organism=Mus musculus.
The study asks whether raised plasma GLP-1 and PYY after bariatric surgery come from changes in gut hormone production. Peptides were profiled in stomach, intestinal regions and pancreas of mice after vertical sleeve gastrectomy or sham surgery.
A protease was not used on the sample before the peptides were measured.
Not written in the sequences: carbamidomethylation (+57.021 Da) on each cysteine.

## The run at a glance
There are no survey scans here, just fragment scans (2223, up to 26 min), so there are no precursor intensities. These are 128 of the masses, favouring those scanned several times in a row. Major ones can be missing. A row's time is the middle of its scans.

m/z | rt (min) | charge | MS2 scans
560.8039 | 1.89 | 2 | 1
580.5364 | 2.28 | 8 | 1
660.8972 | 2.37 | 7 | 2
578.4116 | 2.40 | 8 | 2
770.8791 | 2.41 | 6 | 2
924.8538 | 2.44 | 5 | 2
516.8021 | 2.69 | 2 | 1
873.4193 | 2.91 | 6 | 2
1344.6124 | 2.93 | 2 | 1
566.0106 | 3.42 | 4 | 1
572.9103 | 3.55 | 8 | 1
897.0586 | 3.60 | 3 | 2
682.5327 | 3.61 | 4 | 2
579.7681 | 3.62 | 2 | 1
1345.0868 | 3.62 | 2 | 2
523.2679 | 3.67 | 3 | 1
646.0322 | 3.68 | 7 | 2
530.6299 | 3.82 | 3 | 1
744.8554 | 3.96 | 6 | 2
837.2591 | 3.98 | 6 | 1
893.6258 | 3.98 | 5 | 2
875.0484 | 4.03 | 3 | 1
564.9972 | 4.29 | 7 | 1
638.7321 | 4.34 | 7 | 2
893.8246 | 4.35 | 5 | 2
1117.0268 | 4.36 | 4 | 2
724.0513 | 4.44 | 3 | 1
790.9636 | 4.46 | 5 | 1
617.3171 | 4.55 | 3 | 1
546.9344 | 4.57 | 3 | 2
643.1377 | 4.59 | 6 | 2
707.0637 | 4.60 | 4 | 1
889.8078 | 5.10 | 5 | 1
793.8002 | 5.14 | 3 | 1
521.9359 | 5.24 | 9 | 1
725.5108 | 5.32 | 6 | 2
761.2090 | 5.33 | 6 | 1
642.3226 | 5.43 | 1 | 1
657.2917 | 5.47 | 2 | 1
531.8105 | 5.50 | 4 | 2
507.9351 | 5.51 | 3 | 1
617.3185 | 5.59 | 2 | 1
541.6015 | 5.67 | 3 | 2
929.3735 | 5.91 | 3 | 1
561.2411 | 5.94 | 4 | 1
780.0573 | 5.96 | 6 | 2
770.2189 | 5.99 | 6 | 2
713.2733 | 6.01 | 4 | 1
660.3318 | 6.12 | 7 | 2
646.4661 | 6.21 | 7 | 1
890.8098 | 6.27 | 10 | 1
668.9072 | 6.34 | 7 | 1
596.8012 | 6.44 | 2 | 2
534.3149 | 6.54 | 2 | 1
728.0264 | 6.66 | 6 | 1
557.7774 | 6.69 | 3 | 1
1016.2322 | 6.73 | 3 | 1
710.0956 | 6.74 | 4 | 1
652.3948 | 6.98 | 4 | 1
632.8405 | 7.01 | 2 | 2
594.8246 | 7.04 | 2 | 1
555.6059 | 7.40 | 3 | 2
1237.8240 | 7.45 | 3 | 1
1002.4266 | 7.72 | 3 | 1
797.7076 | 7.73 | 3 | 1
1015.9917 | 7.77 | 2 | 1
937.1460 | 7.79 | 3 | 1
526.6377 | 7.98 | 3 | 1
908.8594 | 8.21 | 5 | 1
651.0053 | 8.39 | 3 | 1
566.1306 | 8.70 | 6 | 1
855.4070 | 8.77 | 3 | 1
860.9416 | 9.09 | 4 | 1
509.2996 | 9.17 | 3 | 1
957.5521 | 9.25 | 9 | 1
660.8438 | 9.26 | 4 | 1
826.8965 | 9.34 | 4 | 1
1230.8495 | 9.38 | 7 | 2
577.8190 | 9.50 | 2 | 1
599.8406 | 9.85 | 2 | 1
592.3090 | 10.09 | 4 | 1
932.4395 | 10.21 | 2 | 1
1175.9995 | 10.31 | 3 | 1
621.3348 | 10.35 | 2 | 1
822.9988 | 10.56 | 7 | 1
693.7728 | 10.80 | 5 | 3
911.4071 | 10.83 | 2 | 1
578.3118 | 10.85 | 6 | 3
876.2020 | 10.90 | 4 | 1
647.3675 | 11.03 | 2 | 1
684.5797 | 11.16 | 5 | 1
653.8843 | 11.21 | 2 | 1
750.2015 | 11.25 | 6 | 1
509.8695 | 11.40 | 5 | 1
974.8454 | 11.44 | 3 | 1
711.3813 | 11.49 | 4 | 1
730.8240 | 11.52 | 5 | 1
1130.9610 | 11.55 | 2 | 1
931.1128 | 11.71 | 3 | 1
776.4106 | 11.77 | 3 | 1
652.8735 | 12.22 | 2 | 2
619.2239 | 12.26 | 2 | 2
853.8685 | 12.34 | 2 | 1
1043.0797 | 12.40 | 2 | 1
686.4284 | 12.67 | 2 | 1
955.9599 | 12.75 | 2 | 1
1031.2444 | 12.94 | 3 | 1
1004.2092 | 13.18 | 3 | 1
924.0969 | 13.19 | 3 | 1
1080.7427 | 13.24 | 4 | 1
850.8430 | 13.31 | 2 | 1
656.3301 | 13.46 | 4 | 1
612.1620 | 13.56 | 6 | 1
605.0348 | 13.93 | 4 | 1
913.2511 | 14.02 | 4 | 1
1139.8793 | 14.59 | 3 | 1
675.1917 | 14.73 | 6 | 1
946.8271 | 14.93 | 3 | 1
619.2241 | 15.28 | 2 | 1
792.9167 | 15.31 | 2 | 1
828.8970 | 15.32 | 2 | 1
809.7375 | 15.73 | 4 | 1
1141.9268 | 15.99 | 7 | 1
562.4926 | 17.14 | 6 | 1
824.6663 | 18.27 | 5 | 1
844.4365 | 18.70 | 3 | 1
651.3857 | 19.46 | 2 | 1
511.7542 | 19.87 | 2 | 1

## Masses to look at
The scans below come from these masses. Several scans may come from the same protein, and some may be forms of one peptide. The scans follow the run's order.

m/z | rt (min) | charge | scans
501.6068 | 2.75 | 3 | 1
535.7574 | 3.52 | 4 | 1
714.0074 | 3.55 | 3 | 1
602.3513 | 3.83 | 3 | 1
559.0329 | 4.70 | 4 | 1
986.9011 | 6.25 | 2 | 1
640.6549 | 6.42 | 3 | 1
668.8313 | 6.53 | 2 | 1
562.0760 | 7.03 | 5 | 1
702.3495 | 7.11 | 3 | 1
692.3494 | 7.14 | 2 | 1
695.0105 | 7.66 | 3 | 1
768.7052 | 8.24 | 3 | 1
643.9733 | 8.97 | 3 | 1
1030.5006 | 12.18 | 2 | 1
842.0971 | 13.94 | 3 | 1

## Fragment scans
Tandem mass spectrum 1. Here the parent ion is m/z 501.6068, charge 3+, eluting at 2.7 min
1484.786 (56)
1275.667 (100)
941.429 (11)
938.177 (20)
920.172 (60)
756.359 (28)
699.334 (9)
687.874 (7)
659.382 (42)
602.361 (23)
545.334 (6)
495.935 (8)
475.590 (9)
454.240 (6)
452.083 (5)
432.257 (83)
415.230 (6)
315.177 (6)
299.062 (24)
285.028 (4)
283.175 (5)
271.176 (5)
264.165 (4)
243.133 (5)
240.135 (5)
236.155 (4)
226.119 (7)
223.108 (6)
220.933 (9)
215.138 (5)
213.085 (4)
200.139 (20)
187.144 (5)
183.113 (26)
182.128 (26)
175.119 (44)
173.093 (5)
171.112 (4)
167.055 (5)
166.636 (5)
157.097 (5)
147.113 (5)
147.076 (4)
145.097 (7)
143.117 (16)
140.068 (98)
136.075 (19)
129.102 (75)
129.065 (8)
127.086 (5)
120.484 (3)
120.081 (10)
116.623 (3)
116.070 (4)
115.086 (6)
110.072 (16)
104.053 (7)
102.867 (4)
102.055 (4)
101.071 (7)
Likeliest peptide: QVSRTSGGAGGLGSLR
Est. probability: 90%
Peak identities: 101.071 is a1, 129.065 is int(GA), 143.117 is int(GL-CO), 171.112 is int(GL), 175.119 is y1, 200.139 is a2, 264.165 is y5-H2O++, 271.176 is y2-NH3, 415.230 is y4-NH3, 432.257 is y4, 454.240 is b4-NH3, 495.935 is precursor-NH3+++, 545.334 is y5, 602.361 is y6, 659.382 is y7, 687.874 is y15++, 699.334 is b7-NH3, 756.359 is b8-NH3, 941.429 is b11-NH3, 1275.667 is y14

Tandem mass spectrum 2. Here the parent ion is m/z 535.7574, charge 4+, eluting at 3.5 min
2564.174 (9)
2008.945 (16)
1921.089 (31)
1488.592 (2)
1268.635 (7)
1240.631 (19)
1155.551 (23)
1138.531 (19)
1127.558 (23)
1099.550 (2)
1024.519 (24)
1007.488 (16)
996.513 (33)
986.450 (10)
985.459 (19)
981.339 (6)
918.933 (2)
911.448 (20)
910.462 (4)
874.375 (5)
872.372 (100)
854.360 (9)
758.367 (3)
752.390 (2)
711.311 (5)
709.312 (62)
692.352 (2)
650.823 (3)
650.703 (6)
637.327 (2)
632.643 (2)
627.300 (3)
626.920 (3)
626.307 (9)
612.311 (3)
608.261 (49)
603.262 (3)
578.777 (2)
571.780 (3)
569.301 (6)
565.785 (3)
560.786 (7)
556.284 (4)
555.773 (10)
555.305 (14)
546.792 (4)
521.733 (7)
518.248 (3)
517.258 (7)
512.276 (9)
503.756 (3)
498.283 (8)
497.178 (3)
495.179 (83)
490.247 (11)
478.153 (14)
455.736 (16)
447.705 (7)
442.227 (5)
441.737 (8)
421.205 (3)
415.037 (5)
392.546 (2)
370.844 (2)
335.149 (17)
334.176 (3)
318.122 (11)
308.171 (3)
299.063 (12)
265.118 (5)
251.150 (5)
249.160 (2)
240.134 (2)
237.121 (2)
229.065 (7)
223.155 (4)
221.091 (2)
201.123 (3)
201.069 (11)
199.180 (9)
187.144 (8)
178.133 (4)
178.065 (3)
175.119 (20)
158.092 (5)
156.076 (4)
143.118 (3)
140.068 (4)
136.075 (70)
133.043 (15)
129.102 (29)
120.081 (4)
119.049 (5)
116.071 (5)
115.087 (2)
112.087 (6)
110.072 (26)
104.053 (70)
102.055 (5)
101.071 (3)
Likeliest peptide: MNGTCRKGHLLYTLCCR
Est. probability: 50%
Also possible: MNGTCRKGHLIYTLCCR 50%
The sequence fits with Ile and with Leu.
Peak identities for the first candidate: 104.053 is imm. M, 110.072 is imm. H, 112.087 is imm. R-NH3, 133.043 is imm. C(cam), 136.075 is imm. Y, 158.092 is y1-NH3, 175.119 is y1, 223.155 is int(HL-CO), 229.065 is b2-NH3, 237.121 is int(YT-CO), 251.150 is int(HL), 265.118 is int(YT), 308.171 is int(GHL), 318.122 is y2-NH3, 335.149 is y2, 478.153 is y3-NH3, 495.179 is y3, 521.733 is b9++, 608.261 is y4, 626.307 is b11-NH3++, 709.312 is y5, 758.367 is b13-NH3++, 854.360 is y6-H2O, 872.372 is y6, 985.459 is y7, 1127.558 is a10, 1138.531 is b10-NH3, 1155.551 is b10, 1240.631 is a11, 1268.635 is b11, 2008.945 is y16

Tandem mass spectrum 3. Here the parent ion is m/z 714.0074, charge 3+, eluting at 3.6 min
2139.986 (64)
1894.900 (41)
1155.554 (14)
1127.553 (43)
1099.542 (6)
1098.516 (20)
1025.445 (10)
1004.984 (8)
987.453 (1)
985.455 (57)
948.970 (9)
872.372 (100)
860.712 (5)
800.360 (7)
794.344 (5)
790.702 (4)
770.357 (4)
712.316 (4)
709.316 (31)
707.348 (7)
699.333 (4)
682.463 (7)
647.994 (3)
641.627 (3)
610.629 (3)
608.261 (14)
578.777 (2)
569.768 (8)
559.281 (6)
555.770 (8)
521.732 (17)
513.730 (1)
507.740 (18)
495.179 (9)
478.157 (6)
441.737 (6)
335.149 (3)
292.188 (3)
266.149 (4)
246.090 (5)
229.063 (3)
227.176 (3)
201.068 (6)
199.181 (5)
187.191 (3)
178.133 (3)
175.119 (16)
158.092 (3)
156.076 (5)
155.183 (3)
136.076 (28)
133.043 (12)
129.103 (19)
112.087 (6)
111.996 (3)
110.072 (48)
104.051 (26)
Likeliest peptide: MNGTCRKGHLLYTLCCR
Est. probability: 50%
Also possible: MNGTCRKGHLIYTLCCR 50%
The sequence fits with Ile and with Leu.
Peak identities for the first candidate: 104.051 is imm. M, 110.072 is imm. H, 112.087 is imm. R-NH3, 133.043 is imm. C(cam), 136.076 is imm. Y, 158.092 is y1-NH3, 175.119 is y1, 199.181 is int(LL-CO), 227.176 is int(LL), 229.063 is b2-NH3, 246.090 is b2, 335.149 is y2, 478.157 is y3-NH3, 495.179 is y3, 521.732 is b9++, 569.768 is b10-NH3++, 608.261 is y4, 707.348 is b12-H2O++, 709.316 is y5, 872.372 is y6, 985.455 is y7, 1004.984 is y16++, 1025.445 is b9-NH3, 1127.553 is a10, 1155.554 is b10, 1894.900 is y15, 2139.986 is precursor

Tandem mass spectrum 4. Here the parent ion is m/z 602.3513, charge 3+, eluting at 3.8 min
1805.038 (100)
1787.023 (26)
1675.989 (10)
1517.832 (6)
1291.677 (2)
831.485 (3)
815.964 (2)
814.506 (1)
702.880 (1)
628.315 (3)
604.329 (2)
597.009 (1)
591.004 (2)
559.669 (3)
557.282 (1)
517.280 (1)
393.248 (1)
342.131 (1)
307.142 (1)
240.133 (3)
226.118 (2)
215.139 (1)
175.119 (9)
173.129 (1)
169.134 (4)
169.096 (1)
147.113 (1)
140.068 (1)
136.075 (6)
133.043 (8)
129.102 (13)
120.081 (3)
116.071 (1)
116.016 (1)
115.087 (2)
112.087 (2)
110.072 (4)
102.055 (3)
Likeliest peptide: EIRRYQKSTELLIR
Est. probability: 90%
Peak identities: 102.055 is a1, 112.087 is imm. R-NH3, 136.075 is imm. Y, 175.119 is y1, 215.139 is a2, 702.880 is b11++, 815.964 is b13++, 831.485 is y7, 1291.677 is b10, 1517.832 is b12, 1675.989 is y13, 1805.038 is precursor

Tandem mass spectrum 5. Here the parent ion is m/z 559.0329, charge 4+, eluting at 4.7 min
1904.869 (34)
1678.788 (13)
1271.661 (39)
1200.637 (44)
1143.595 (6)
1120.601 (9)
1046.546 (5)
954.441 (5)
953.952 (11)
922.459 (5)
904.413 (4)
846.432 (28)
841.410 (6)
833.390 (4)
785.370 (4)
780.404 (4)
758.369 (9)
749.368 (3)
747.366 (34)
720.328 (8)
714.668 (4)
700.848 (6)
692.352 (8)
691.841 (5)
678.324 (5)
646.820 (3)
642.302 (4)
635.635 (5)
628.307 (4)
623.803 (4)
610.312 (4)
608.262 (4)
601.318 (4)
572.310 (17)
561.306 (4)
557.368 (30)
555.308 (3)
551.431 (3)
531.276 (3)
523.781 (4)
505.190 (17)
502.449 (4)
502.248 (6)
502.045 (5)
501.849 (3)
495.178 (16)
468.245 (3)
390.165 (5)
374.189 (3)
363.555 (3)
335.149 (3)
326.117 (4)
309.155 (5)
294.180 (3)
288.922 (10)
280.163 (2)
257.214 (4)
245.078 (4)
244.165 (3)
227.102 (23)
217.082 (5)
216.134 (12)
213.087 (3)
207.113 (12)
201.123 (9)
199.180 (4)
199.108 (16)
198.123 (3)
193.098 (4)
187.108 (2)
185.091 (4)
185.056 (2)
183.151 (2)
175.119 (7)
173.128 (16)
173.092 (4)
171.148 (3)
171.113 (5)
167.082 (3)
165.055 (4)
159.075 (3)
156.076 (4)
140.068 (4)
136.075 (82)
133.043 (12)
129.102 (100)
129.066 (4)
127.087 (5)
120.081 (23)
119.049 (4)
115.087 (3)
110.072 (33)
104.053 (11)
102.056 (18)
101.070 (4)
Likeliest peptide: ISKPEYDEAGPSIVHRKCF
Est. probability: 99%
Peak identities: 101.070 is int(AG-CO), 102.056 is imm. E, 110.072 is imm. H, 120.081 is imm. F, 129.066 is int(AG), 133.043 is imm. C(cam), 136.075 is imm. Y, 167.082 is int(PS-H2O), 173.128 is a2, 185.091 is int(PS), 198.123 is int(SK-H2O), 199.108 is int(PE-CO), 201.123 is b2, 216.134 is int(SK), 227.102 is int(PE), 326.117 is y2, 374.189 is y5++, 390.165 is int(PEY), 505.190 is int(PEYD), 523.781 is y8++, 555.308 is b5, 572.310 is y9++, 610.312 is y4, 635.635 is y16+++, 678.324 is y17+++, 691.841 is y12-H2O++, 692.352 is y12-NH3++, 700.848 is y12++, 747.366 is y5, 749.368 is y13-H2O++, 758.369 is y13++, 833.390 is b7, 846.432 is y6, 904.413 is y15++, 1046.546 is y8, 1143.595 is y9, 1200.637 is y10, 1271.661 is y11, 1678.788 is y14, 1904.869 is y16

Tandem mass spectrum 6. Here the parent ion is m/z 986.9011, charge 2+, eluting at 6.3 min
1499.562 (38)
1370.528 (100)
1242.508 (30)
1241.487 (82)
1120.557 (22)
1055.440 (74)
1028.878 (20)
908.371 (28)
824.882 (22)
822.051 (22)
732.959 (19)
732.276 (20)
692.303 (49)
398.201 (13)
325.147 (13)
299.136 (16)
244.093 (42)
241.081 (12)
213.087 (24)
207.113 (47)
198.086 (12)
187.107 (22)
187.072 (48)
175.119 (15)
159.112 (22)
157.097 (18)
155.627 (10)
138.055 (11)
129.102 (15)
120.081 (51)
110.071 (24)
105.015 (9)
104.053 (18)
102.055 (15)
Likeliest peptide: VGEGMEEGEFSEAREDMA
Est. probability: 90%
Peak identities: 102.055 is imm. E, 104.053 is imm. M, 120.081 is imm. F, 129.102 is a2, 157.097 is b2, 187.072 is int(GE), 244.093 is int(GEG), 325.147 is b4-H2O, 692.303 is y6, 732.276 is b7, 908.371 is y8, 1055.440 is y9, 1241.487 is y11, 1370.528 is y12, 1499.562 is y13

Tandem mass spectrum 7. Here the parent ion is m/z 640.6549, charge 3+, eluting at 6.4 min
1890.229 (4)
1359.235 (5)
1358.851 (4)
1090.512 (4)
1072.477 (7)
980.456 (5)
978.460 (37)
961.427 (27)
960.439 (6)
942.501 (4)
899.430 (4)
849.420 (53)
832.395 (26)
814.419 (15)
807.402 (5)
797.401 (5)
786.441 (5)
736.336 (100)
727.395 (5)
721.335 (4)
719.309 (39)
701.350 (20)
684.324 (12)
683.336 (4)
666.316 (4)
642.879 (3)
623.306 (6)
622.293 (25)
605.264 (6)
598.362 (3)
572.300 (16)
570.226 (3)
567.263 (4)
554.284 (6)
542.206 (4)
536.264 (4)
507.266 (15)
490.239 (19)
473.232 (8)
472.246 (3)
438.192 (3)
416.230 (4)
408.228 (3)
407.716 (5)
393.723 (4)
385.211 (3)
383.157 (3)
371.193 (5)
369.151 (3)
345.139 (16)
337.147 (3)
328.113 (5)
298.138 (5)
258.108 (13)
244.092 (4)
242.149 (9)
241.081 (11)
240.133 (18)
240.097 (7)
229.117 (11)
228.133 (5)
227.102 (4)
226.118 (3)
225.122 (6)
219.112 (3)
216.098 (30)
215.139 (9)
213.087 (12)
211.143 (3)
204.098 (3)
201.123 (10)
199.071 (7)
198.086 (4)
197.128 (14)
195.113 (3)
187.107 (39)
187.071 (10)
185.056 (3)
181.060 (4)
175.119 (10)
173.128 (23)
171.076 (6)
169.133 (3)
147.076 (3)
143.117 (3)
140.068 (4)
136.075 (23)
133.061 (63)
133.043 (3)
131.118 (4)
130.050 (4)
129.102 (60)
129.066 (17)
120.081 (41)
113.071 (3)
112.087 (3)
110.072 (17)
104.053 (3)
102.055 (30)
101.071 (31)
Likeliest peptide: TNEKVELQELNDRFAN
Est. probability: 99%
Peak identities: 101.071 is imm. Q, 102.055 is imm. E, 112.087 is imm. R-NH3, 120.081 is imm. F, 133.061 is y1, 187.071 is y2-NH3, 198.086 is b2-H2O, 199.071 is b2-NH3, 201.123 is int(VE-CO), 204.098 is y2, 216.098 is b2, 219.112 is int(FA), 228.133 is int(LN), 229.117 is int(VE), 240.097 is int(QE-H2O), 242.149 is int(LQ), 244.092 is int(NE), 258.108 is int(QE), 328.113 is b3-NH3, 345.139 is b3, 371.193 is int(ELQ), 407.716 is b7++, 473.232 is b4, 490.239 is y4-NH3, 507.266 is y4, 536.264 is b9++, 554.284 is b5-H2O, 572.300 is b5, 605.264 is y5-NH3, 622.293 is y5, 666.316 is y11-NH3++, 683.336 is b6-H2O, 684.324 is b6-NH3, 701.350 is b6, 719.309 is y6-NH3, 736.336 is y6, 797.401 is b7-NH3, 814.419 is b7, 832.395 is y7-NH3, 849.420 is y7, 960.439 is y8-H2O, 961.427 is y8-NH3, 978.460 is y8

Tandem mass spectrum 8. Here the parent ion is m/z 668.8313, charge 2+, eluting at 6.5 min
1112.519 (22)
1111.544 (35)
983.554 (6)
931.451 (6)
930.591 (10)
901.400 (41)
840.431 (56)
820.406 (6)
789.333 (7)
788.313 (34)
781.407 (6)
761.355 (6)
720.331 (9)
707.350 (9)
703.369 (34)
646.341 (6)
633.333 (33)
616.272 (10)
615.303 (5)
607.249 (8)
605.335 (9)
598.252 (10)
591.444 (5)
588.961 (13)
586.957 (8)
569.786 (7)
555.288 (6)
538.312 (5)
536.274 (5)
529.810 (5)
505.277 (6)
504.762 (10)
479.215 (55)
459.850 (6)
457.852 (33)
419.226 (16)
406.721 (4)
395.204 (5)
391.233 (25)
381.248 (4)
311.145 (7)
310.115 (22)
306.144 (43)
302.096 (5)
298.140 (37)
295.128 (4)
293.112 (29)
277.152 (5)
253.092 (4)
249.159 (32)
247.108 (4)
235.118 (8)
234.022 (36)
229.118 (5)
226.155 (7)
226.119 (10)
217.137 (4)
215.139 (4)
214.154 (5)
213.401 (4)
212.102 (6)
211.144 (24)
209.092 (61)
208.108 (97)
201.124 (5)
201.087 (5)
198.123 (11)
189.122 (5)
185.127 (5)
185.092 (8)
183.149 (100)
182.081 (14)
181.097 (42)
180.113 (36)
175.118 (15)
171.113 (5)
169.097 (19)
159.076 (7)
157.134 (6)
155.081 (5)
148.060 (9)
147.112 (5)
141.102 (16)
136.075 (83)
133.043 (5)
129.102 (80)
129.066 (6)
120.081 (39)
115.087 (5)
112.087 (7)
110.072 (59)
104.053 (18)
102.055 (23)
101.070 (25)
Likeliest peptide: QPPLLGDHPAEY
Est. probability: 99%
Peak identities: 101.070 is a1, 102.055 is imm. E, 110.072 is imm. H, 136.075 is imm. Y, 141.102 is int(PA-CO), 169.097 is int(PA), 171.113 is int(LG), 182.081 is y1, 183.149 is int(PL-CO), 198.123 is a2, 201.087 is int(AE), 208.108 is b2-H2O, 209.092 is b2-NH3, 211.144 is int(PL), 226.119 is b2, 235.118 is int(HP), 253.092 is int(DH), 293.112 is y2-H2O, 298.140 is int(PAE), 306.144 is b3-NH3, 310.115 is int(GDH), 381.248 is int(PLLG), 419.226 is b4-NH3, 479.215 is y4, 504.762 is b10-H2O++, 569.786 is b11-NH3++, 616.272 is y5, 633.333 is int(PLLGDH), 703.369 is b7-H2O, 788.313 is y7, 840.431 is b8-H2O, 901.400 is y8, 1111.544 is y10

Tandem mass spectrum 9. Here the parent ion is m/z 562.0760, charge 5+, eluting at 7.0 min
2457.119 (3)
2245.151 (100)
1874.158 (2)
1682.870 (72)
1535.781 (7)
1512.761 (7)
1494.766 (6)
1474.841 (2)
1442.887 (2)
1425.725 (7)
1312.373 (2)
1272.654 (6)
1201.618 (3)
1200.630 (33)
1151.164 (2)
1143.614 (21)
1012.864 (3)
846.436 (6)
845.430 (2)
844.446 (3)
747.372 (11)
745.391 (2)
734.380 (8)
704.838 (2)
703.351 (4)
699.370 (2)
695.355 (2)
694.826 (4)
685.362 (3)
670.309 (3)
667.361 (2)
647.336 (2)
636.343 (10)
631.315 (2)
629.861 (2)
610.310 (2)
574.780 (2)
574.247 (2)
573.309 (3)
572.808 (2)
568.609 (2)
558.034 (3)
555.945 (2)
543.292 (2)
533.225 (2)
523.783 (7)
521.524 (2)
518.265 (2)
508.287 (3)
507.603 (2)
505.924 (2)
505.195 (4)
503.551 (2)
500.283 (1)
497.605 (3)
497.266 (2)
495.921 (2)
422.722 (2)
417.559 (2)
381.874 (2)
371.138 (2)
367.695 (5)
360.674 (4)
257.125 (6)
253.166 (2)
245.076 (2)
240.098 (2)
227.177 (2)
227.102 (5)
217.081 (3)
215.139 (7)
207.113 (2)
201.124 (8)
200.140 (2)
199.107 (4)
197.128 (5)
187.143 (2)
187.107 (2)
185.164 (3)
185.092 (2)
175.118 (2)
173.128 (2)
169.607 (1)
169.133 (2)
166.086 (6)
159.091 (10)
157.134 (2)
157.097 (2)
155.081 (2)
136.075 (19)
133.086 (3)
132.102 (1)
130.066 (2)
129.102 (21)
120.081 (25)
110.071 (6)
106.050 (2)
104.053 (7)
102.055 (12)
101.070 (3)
Relative to scan 5, the neutral mass is about 573.24 Da heavier. Shared peaks include scan 5's y4, y5, y6, y8++, y9 and y10.
Likeliest peptide: QQMWISKPEYDEAGPSIVHRKCF
Est. probability: 99%
Peak identities: 101.070 is a1, 102.055 is imm. E, 104.053 is imm. M, 110.071 is imm. H, 120.081 is imm. F, 136.075 is imm. Y, 159.091 is imm. W, 166.086 is y1, 240.098 is b2-NH3, 257.125 is b2, 371.138 is b3-NH3, 381.874 is y9+++, 505.195 is int(PEYD), 505.924 is y13+++, 518.265 is int(KPEY), 523.783 is y8++, 574.247 is b4, 610.310 is y4, 636.343 is y11++, 670.309 is b5-NH3, 694.826 is b11-H2O++, 747.372 is y5, 846.436 is y6, 1143.614 is y9, 1200.630 is y10

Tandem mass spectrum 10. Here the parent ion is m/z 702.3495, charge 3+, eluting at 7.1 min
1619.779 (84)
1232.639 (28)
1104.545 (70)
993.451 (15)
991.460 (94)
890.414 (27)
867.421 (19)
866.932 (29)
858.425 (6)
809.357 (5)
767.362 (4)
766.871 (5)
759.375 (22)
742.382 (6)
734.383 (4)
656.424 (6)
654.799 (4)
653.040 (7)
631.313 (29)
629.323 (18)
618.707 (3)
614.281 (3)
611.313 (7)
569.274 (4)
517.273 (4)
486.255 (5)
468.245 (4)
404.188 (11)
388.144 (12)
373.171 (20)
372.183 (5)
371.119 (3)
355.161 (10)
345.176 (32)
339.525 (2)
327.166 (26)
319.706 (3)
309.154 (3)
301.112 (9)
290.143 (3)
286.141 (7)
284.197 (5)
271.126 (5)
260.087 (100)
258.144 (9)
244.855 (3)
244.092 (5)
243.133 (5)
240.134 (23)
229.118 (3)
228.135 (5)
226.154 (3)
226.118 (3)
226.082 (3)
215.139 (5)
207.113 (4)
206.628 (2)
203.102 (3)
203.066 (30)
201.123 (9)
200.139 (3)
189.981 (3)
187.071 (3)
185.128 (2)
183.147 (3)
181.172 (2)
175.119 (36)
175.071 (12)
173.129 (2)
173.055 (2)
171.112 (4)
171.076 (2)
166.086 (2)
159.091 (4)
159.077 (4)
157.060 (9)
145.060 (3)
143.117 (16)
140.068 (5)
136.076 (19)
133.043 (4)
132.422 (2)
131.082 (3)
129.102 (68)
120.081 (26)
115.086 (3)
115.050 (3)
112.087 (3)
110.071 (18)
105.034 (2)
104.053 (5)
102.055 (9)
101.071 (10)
Likeliest peptide: SDGLLSGNEKITMQNLNDR
Est. probability: 99%
Peak identities: 101.071 is imm. Q, 102.055 is imm. E, 104.053 is imm. M, 112.087 is imm. R-NH3, 143.117 is int(GL-CO), 145.060 is int(SG), 171.112 is int(GL), 173.055 is int(DG), 173.129 is int(LS-CO), 175.071 is a2, 175.119 is y1, 200.139 is int(NL-CO), 201.123 is int(LS), 203.066 is b2, 215.139 is int(IT), 226.082 is int(NE-H2O), 228.135 is int(NL), 240.134 is int(EK-H2O), 244.092 is int(NE), 258.144 is int(EK), 260.087 is b3, 284.197 is int(GLL), 286.141 is int(DGL), 290.143 is y2, 301.112 is int(GNE), 345.176 is a4, 355.161 is b4-H2O, 373.171 is b4, 388.144 is int(SGNE), 404.188 is y3, 468.245 is b5-H2O, 486.255 is b5, 517.273 is y4, 631.313 is y5, 759.375 is y6, 766.871 is y13++, 858.425 is y15-NH3++, 866.932 is y15++, 890.414 is y7, 991.460 is y8, 1104.545 is y9, 1232.639 is y10, 1619.779 is y14

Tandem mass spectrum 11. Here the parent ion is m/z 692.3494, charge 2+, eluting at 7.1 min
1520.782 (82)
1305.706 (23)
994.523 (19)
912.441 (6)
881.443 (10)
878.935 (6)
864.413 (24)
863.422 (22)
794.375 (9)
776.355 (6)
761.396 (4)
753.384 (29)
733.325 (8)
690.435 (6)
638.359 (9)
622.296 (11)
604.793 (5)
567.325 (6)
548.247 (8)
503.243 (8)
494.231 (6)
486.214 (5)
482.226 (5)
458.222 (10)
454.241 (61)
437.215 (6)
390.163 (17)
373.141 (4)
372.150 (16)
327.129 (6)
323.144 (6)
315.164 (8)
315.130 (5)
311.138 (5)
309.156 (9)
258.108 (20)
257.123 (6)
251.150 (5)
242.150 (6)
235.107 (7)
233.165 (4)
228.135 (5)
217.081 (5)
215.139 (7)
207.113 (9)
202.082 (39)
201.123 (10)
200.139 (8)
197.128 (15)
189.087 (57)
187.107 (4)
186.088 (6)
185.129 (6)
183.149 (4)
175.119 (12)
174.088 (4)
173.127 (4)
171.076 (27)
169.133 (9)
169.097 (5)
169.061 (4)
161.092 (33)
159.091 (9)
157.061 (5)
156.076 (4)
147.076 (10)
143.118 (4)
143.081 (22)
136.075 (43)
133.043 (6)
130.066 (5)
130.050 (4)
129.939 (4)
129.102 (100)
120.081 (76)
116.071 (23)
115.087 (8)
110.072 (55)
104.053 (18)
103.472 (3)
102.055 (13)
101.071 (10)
Likeliest peptide: STSNIQDALHGQL
Est. probability: 99%
Peak identities: 101.071 is imm. Q, 110.072 is imm. H, 161.092 is a2, 171.076 is b2-H2O, 189.087 is b2, 242.150 is y2-H2O, 258.108 is b3-H2O, 315.130 is int(QDA), 315.164 is int(SNI), 323.144 is int(HGQ), 372.150 is b4-H2O, 373.141 is b4-NH3, 390.163 is b4, 437.215 is y4-NH3, 454.241 is y4, 486.214 is b5-NH3, 503.243 is b5, 567.325 is y5, 638.359 is y6, 753.384 is y7, 863.422 is y8-H2O, 864.413 is y8-NH3, 881.443 is y8, 912.441 is b9-H2O, 994.523 is y9

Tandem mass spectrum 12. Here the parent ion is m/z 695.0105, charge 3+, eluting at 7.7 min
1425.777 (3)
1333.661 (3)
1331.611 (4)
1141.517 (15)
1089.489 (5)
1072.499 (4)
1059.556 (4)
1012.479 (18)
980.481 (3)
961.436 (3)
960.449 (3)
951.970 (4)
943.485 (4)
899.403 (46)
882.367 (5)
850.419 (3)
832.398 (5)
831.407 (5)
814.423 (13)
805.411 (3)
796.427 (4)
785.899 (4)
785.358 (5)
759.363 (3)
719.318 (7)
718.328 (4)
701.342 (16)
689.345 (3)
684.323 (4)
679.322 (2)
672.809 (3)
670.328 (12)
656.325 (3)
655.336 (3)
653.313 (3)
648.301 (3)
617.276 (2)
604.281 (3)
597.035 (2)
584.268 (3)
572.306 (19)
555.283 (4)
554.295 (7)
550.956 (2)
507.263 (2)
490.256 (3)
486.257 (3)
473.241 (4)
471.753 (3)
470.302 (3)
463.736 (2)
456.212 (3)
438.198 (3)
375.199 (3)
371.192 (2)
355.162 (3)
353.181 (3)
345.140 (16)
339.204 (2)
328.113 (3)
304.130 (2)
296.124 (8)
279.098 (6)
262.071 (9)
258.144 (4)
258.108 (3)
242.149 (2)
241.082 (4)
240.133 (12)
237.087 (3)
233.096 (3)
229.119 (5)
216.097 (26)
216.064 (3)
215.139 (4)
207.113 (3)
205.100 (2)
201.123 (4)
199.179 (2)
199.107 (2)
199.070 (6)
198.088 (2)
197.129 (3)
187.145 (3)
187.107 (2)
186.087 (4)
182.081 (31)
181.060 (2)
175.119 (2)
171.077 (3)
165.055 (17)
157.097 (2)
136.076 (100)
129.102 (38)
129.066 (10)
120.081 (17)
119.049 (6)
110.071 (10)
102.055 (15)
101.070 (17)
Against scan 7, this peptide measures about 163.07 Da heavier. The peaks in common include scan 7's b2, b3, b4, b5, b6 and b7. Moved by the same mass: that scan's y1 to 296.124 (y2 here), y4 to 670.328 (y5 here), y5 to 785.358 (y6 here), y6 to 899.403 (y7 here), y7 to 1012.479 (y8 here).
Likeliest peptide: TNEKVELQELNDRFANY
Est. probability: 99%
Peak identities: 101.070 is imm. Q, 102.055 is imm. E, 120.081 is imm. F, 136.076 is imm. Y, 182.081 is y1, 186.087 is int(AN), 198.088 is b2-H2O, 199.070 is b2-NH3, 201.123 is int(VE-CO), 216.097 is b2, 229.119 is int(VE), 240.133 is int(EK-H2O), 242.149 is int(LQ), 258.108 is int(QE), 258.144 is int(EK), 279.098 is y2-NH3, 296.124 is y2, 328.113 is b3-NH3, 345.140 is b3, 353.181 is int(ELQ-H2O), 371.192 is int(ELQ), 456.212 is b4-NH3, 471.753 is b8++, 473.241 is b4, 486.257 is int(EKVE), 554.295 is b5-H2O, 555.283 is b5-NH3, 572.306 is b5, 653.313 is y5-NH3, 670.328 is y5, 684.323 is b6-NH3, 689.345 is precursor-NH3+++, 701.342 is b6, 785.358 is y6, 796.427 is b7-H2O, 814.423 is b7, 850.419 is b14-NH3++, 882.367 is y7-NH3, 899.403 is y7, 1012.479 is y8, 1141.517 is y9

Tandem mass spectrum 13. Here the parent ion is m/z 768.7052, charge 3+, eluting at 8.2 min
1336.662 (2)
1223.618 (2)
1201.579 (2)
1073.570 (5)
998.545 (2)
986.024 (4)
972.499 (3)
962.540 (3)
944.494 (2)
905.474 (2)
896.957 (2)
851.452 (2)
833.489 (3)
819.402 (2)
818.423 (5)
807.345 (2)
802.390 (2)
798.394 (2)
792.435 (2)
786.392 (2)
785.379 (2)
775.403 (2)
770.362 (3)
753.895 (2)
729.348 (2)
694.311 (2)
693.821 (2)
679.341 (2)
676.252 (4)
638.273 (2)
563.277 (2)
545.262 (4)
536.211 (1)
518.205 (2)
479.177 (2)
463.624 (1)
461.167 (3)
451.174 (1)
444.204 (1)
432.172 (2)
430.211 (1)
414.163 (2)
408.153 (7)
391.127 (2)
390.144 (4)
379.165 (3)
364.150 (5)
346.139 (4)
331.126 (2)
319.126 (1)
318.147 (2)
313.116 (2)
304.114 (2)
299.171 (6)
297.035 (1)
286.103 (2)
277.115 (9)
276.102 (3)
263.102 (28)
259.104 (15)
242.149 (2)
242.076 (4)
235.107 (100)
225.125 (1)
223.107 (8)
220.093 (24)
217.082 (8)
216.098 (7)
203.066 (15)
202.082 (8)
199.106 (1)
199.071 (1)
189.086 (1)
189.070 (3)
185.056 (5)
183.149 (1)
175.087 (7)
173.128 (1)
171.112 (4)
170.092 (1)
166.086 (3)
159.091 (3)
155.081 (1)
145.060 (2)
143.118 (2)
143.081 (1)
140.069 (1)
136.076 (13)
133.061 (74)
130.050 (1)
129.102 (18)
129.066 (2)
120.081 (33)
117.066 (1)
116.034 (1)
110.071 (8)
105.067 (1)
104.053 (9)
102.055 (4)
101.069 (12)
Likeliest peptide: DFTDSQLQEGKHVIGLQMGSN
Est. probability: 99%
Peak identities: 101.069 is imm. Q, 102.055 is imm. E, 104.053 is imm. M, 110.071 is imm. H, 116.034 is y1-NH3, 117.066 is int(GS-CO), 120.081 is imm. F, 133.061 is y1, 143.118 is int(IG-CO), 145.060 is int(GS), 171.112 is int(IG), 189.070 is int(MG), 189.086 is int(TD-CO), 199.071 is int(TD-H2O), 202.082 is y2-H2O, 203.066 is y2-NH3, 216.098 is int(SQ), 217.082 is int(TD), 220.093 is y2, 235.107 is a2, 242.149 is int(QL), 259.104 is y3-H2O, 263.102 is b2, 276.102 is int(MGS), 277.115 is y3, 286.103 is int(TDS-H2O), 299.171 is int(GLQ), 304.114 is int(TDS), 313.116 is int(DSQ-H2O), 331.126 is int(DSQ), 346.139 is b3-H2O, 364.150 is b3, 390.144 is y4-H2O, 391.127 is y4-NH3, 408.153 is y4, 430.211 is int(GLQM), 432.172 is int(TDSQ), 461.167 is b4-H2O, 479.177 is b4, 518.205 is y5-H2O, 536.211 is y5, 676.252 is b6-H2O, 693.821 is b12++, 807.345 is b7, 819.402 is y8, 1223.618 is y12-NH3

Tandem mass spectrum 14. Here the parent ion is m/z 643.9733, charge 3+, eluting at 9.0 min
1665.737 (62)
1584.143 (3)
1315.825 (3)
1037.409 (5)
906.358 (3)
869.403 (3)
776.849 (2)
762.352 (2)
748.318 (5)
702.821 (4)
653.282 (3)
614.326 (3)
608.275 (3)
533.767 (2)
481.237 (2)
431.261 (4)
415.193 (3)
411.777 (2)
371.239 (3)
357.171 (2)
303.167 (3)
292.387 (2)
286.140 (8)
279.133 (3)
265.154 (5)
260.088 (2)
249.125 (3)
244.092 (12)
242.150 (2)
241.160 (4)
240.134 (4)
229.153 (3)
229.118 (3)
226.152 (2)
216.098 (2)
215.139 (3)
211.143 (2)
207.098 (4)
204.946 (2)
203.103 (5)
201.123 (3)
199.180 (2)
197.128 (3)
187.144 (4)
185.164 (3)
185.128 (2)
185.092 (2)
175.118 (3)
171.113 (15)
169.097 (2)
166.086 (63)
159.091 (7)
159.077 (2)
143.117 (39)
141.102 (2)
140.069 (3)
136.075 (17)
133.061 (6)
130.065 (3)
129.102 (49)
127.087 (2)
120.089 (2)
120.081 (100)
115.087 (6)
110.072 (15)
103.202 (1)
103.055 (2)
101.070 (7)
Likeliest peptide: GLDQSKMNCDRVFNVF
Est. probability: 90%
Peak identities: 101.070 is imm. Q, 120.081 is imm. F, 143.117 is a2, 166.086 is y1, 171.113 is b2, 201.123 is int(LD-CO), 216.098 is int(QS), 229.118 is int(LD), 244.092 is int(DQ), 265.154 is y2, 286.140 is b3, 653.282 is b11++, 702.821 is b12++, 1665.737 is b14

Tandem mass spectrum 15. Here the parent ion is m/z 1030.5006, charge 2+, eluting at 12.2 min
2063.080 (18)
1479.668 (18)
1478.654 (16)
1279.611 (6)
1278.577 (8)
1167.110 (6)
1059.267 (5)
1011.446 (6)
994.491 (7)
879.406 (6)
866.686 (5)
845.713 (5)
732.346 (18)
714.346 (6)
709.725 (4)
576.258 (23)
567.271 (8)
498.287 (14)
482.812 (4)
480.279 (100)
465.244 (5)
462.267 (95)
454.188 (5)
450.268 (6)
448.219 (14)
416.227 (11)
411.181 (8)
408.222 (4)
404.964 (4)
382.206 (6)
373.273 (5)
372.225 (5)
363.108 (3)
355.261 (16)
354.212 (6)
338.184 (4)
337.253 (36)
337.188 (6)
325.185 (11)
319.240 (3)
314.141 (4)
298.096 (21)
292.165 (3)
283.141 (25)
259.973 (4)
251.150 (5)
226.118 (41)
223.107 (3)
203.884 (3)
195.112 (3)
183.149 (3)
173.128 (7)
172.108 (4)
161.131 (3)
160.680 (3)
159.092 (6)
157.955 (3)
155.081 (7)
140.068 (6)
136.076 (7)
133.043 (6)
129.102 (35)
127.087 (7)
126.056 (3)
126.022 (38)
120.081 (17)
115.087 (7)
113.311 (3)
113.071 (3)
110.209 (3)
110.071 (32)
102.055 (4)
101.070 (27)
Likeliest peptide: SLGPQVAEGENVFGVCHIF
Est. probability: 90%
Peak identities: 101.070 is imm. Q, 102.055 is imm. E, 110.071 is imm. H, 120.081 is imm. F, 133.043 is imm. C(cam), 173.128 is a2, 337.188 is b4-H2O, 416.227 is y3, 465.244 is b5-H2O, 576.258 is y4, 732.346 is y6, 879.406 is y7, 1278.577 is y11, 1478.654 is y13, 1479.668 is y13 M+1

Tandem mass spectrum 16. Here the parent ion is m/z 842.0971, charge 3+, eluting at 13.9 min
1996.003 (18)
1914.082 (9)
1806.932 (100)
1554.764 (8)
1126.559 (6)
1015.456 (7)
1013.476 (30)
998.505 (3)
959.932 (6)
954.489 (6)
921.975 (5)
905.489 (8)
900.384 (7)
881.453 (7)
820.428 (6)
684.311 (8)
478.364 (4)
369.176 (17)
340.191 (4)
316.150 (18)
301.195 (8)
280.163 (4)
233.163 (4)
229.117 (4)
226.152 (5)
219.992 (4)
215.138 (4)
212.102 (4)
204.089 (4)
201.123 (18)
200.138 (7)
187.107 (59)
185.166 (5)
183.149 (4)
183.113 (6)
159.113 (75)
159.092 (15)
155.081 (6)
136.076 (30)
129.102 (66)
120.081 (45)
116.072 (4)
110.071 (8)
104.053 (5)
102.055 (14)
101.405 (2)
Likeliest peptide: SVEVDSTPGVDLAKILSEMRSQY
Est. probability: 90%
Peak identities: 102.055 is imm. E, 104.053 is imm. M, 136.076 is imm. Y, 155.081 is int(PG), 159.113 is a2, 183.113 is int(LS-H2O), 187.107 is b2, 200.138 is int(AK), 201.123 is int(LS), 229.117 is int(VE), 316.150 is b3, 369.176 is int(PGVD), 684.311 is y5, 900.384 is y7, 954.489 is y17++, 1013.476 is y8, 1126.559 is y9, 1806.932 is y16

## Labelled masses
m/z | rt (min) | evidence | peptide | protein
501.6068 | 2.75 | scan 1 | QVSRTSGGAGGLGSLR | Des
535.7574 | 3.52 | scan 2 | MNGTCRKGHLLYTLCCR (I or L uncertain) | Defa23 (or a close relative)
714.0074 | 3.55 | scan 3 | MNGTCRKGHLLYTLCCR (I or L uncertain) | Defa23 (or a close relative)
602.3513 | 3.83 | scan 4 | EIRRYQKSTELLIR | H3c2 (or a close relative)
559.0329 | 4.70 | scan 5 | ISKPEYDEAGPSIVHRKCF | Actg2
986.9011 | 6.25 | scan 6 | VGEGMEEGEFSEAREDMA | Tuba1b (or a close relative)
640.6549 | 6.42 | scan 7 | TNEKVELQELNDRFAN | Des (or a close relative)
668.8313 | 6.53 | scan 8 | QPPLLGDHPAEY | Hnrnpl
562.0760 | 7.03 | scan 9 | QQMWISKPEYDEAGPSIVHRKCF | Actg2
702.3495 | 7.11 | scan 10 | SDGLLSGNEKITMQNLNDR | Krt19 (or a close relative)
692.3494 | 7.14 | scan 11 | STSNIQDALHGQL | Pdlim3
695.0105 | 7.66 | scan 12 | TNEKVELQELNDRFANY | Des (or a close relative)
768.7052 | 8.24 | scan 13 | DFTDSQLQEGKHVIGLQMGSN | Tagln
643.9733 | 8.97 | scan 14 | GLDQSKMNCDRVFNVF | Hnrnpl
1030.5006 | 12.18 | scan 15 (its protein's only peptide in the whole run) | SLGPQVAEGENVFGVCHIF | Rps14 (rests on one peptide)
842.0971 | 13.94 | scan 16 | SVEVDSTPGVDLAKILSEMRSQY | Krt19 (or a close relative)

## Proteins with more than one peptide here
- Scans 1, 7 and 12: 3 peptides of Desmin (Des, P31001). These scans cover residues 55-70 and 105-121 of its 469 residues. 2 of the peptides could also come from a close relative.
- Scans 5 and 9: 2 peptides of Actin, gamma-enteric smooth muscle (Actg2, P63268). These scans cover residues 354-376 of its 376 residues.
- Scans 8 and 14: 2 peptides of Heterogeneous nuclear ribonucleoprotein L (Hnrnpl, Q8R081). These scans cover residues 303-314 and 385-400 of its 586 residues.
- Scans 10 and 16: 2 peptides of Keratin, type I cytoskeletal 19 (Krt19, P19001). These scans cover residues 75-93 and 237-259 of its 403 residues.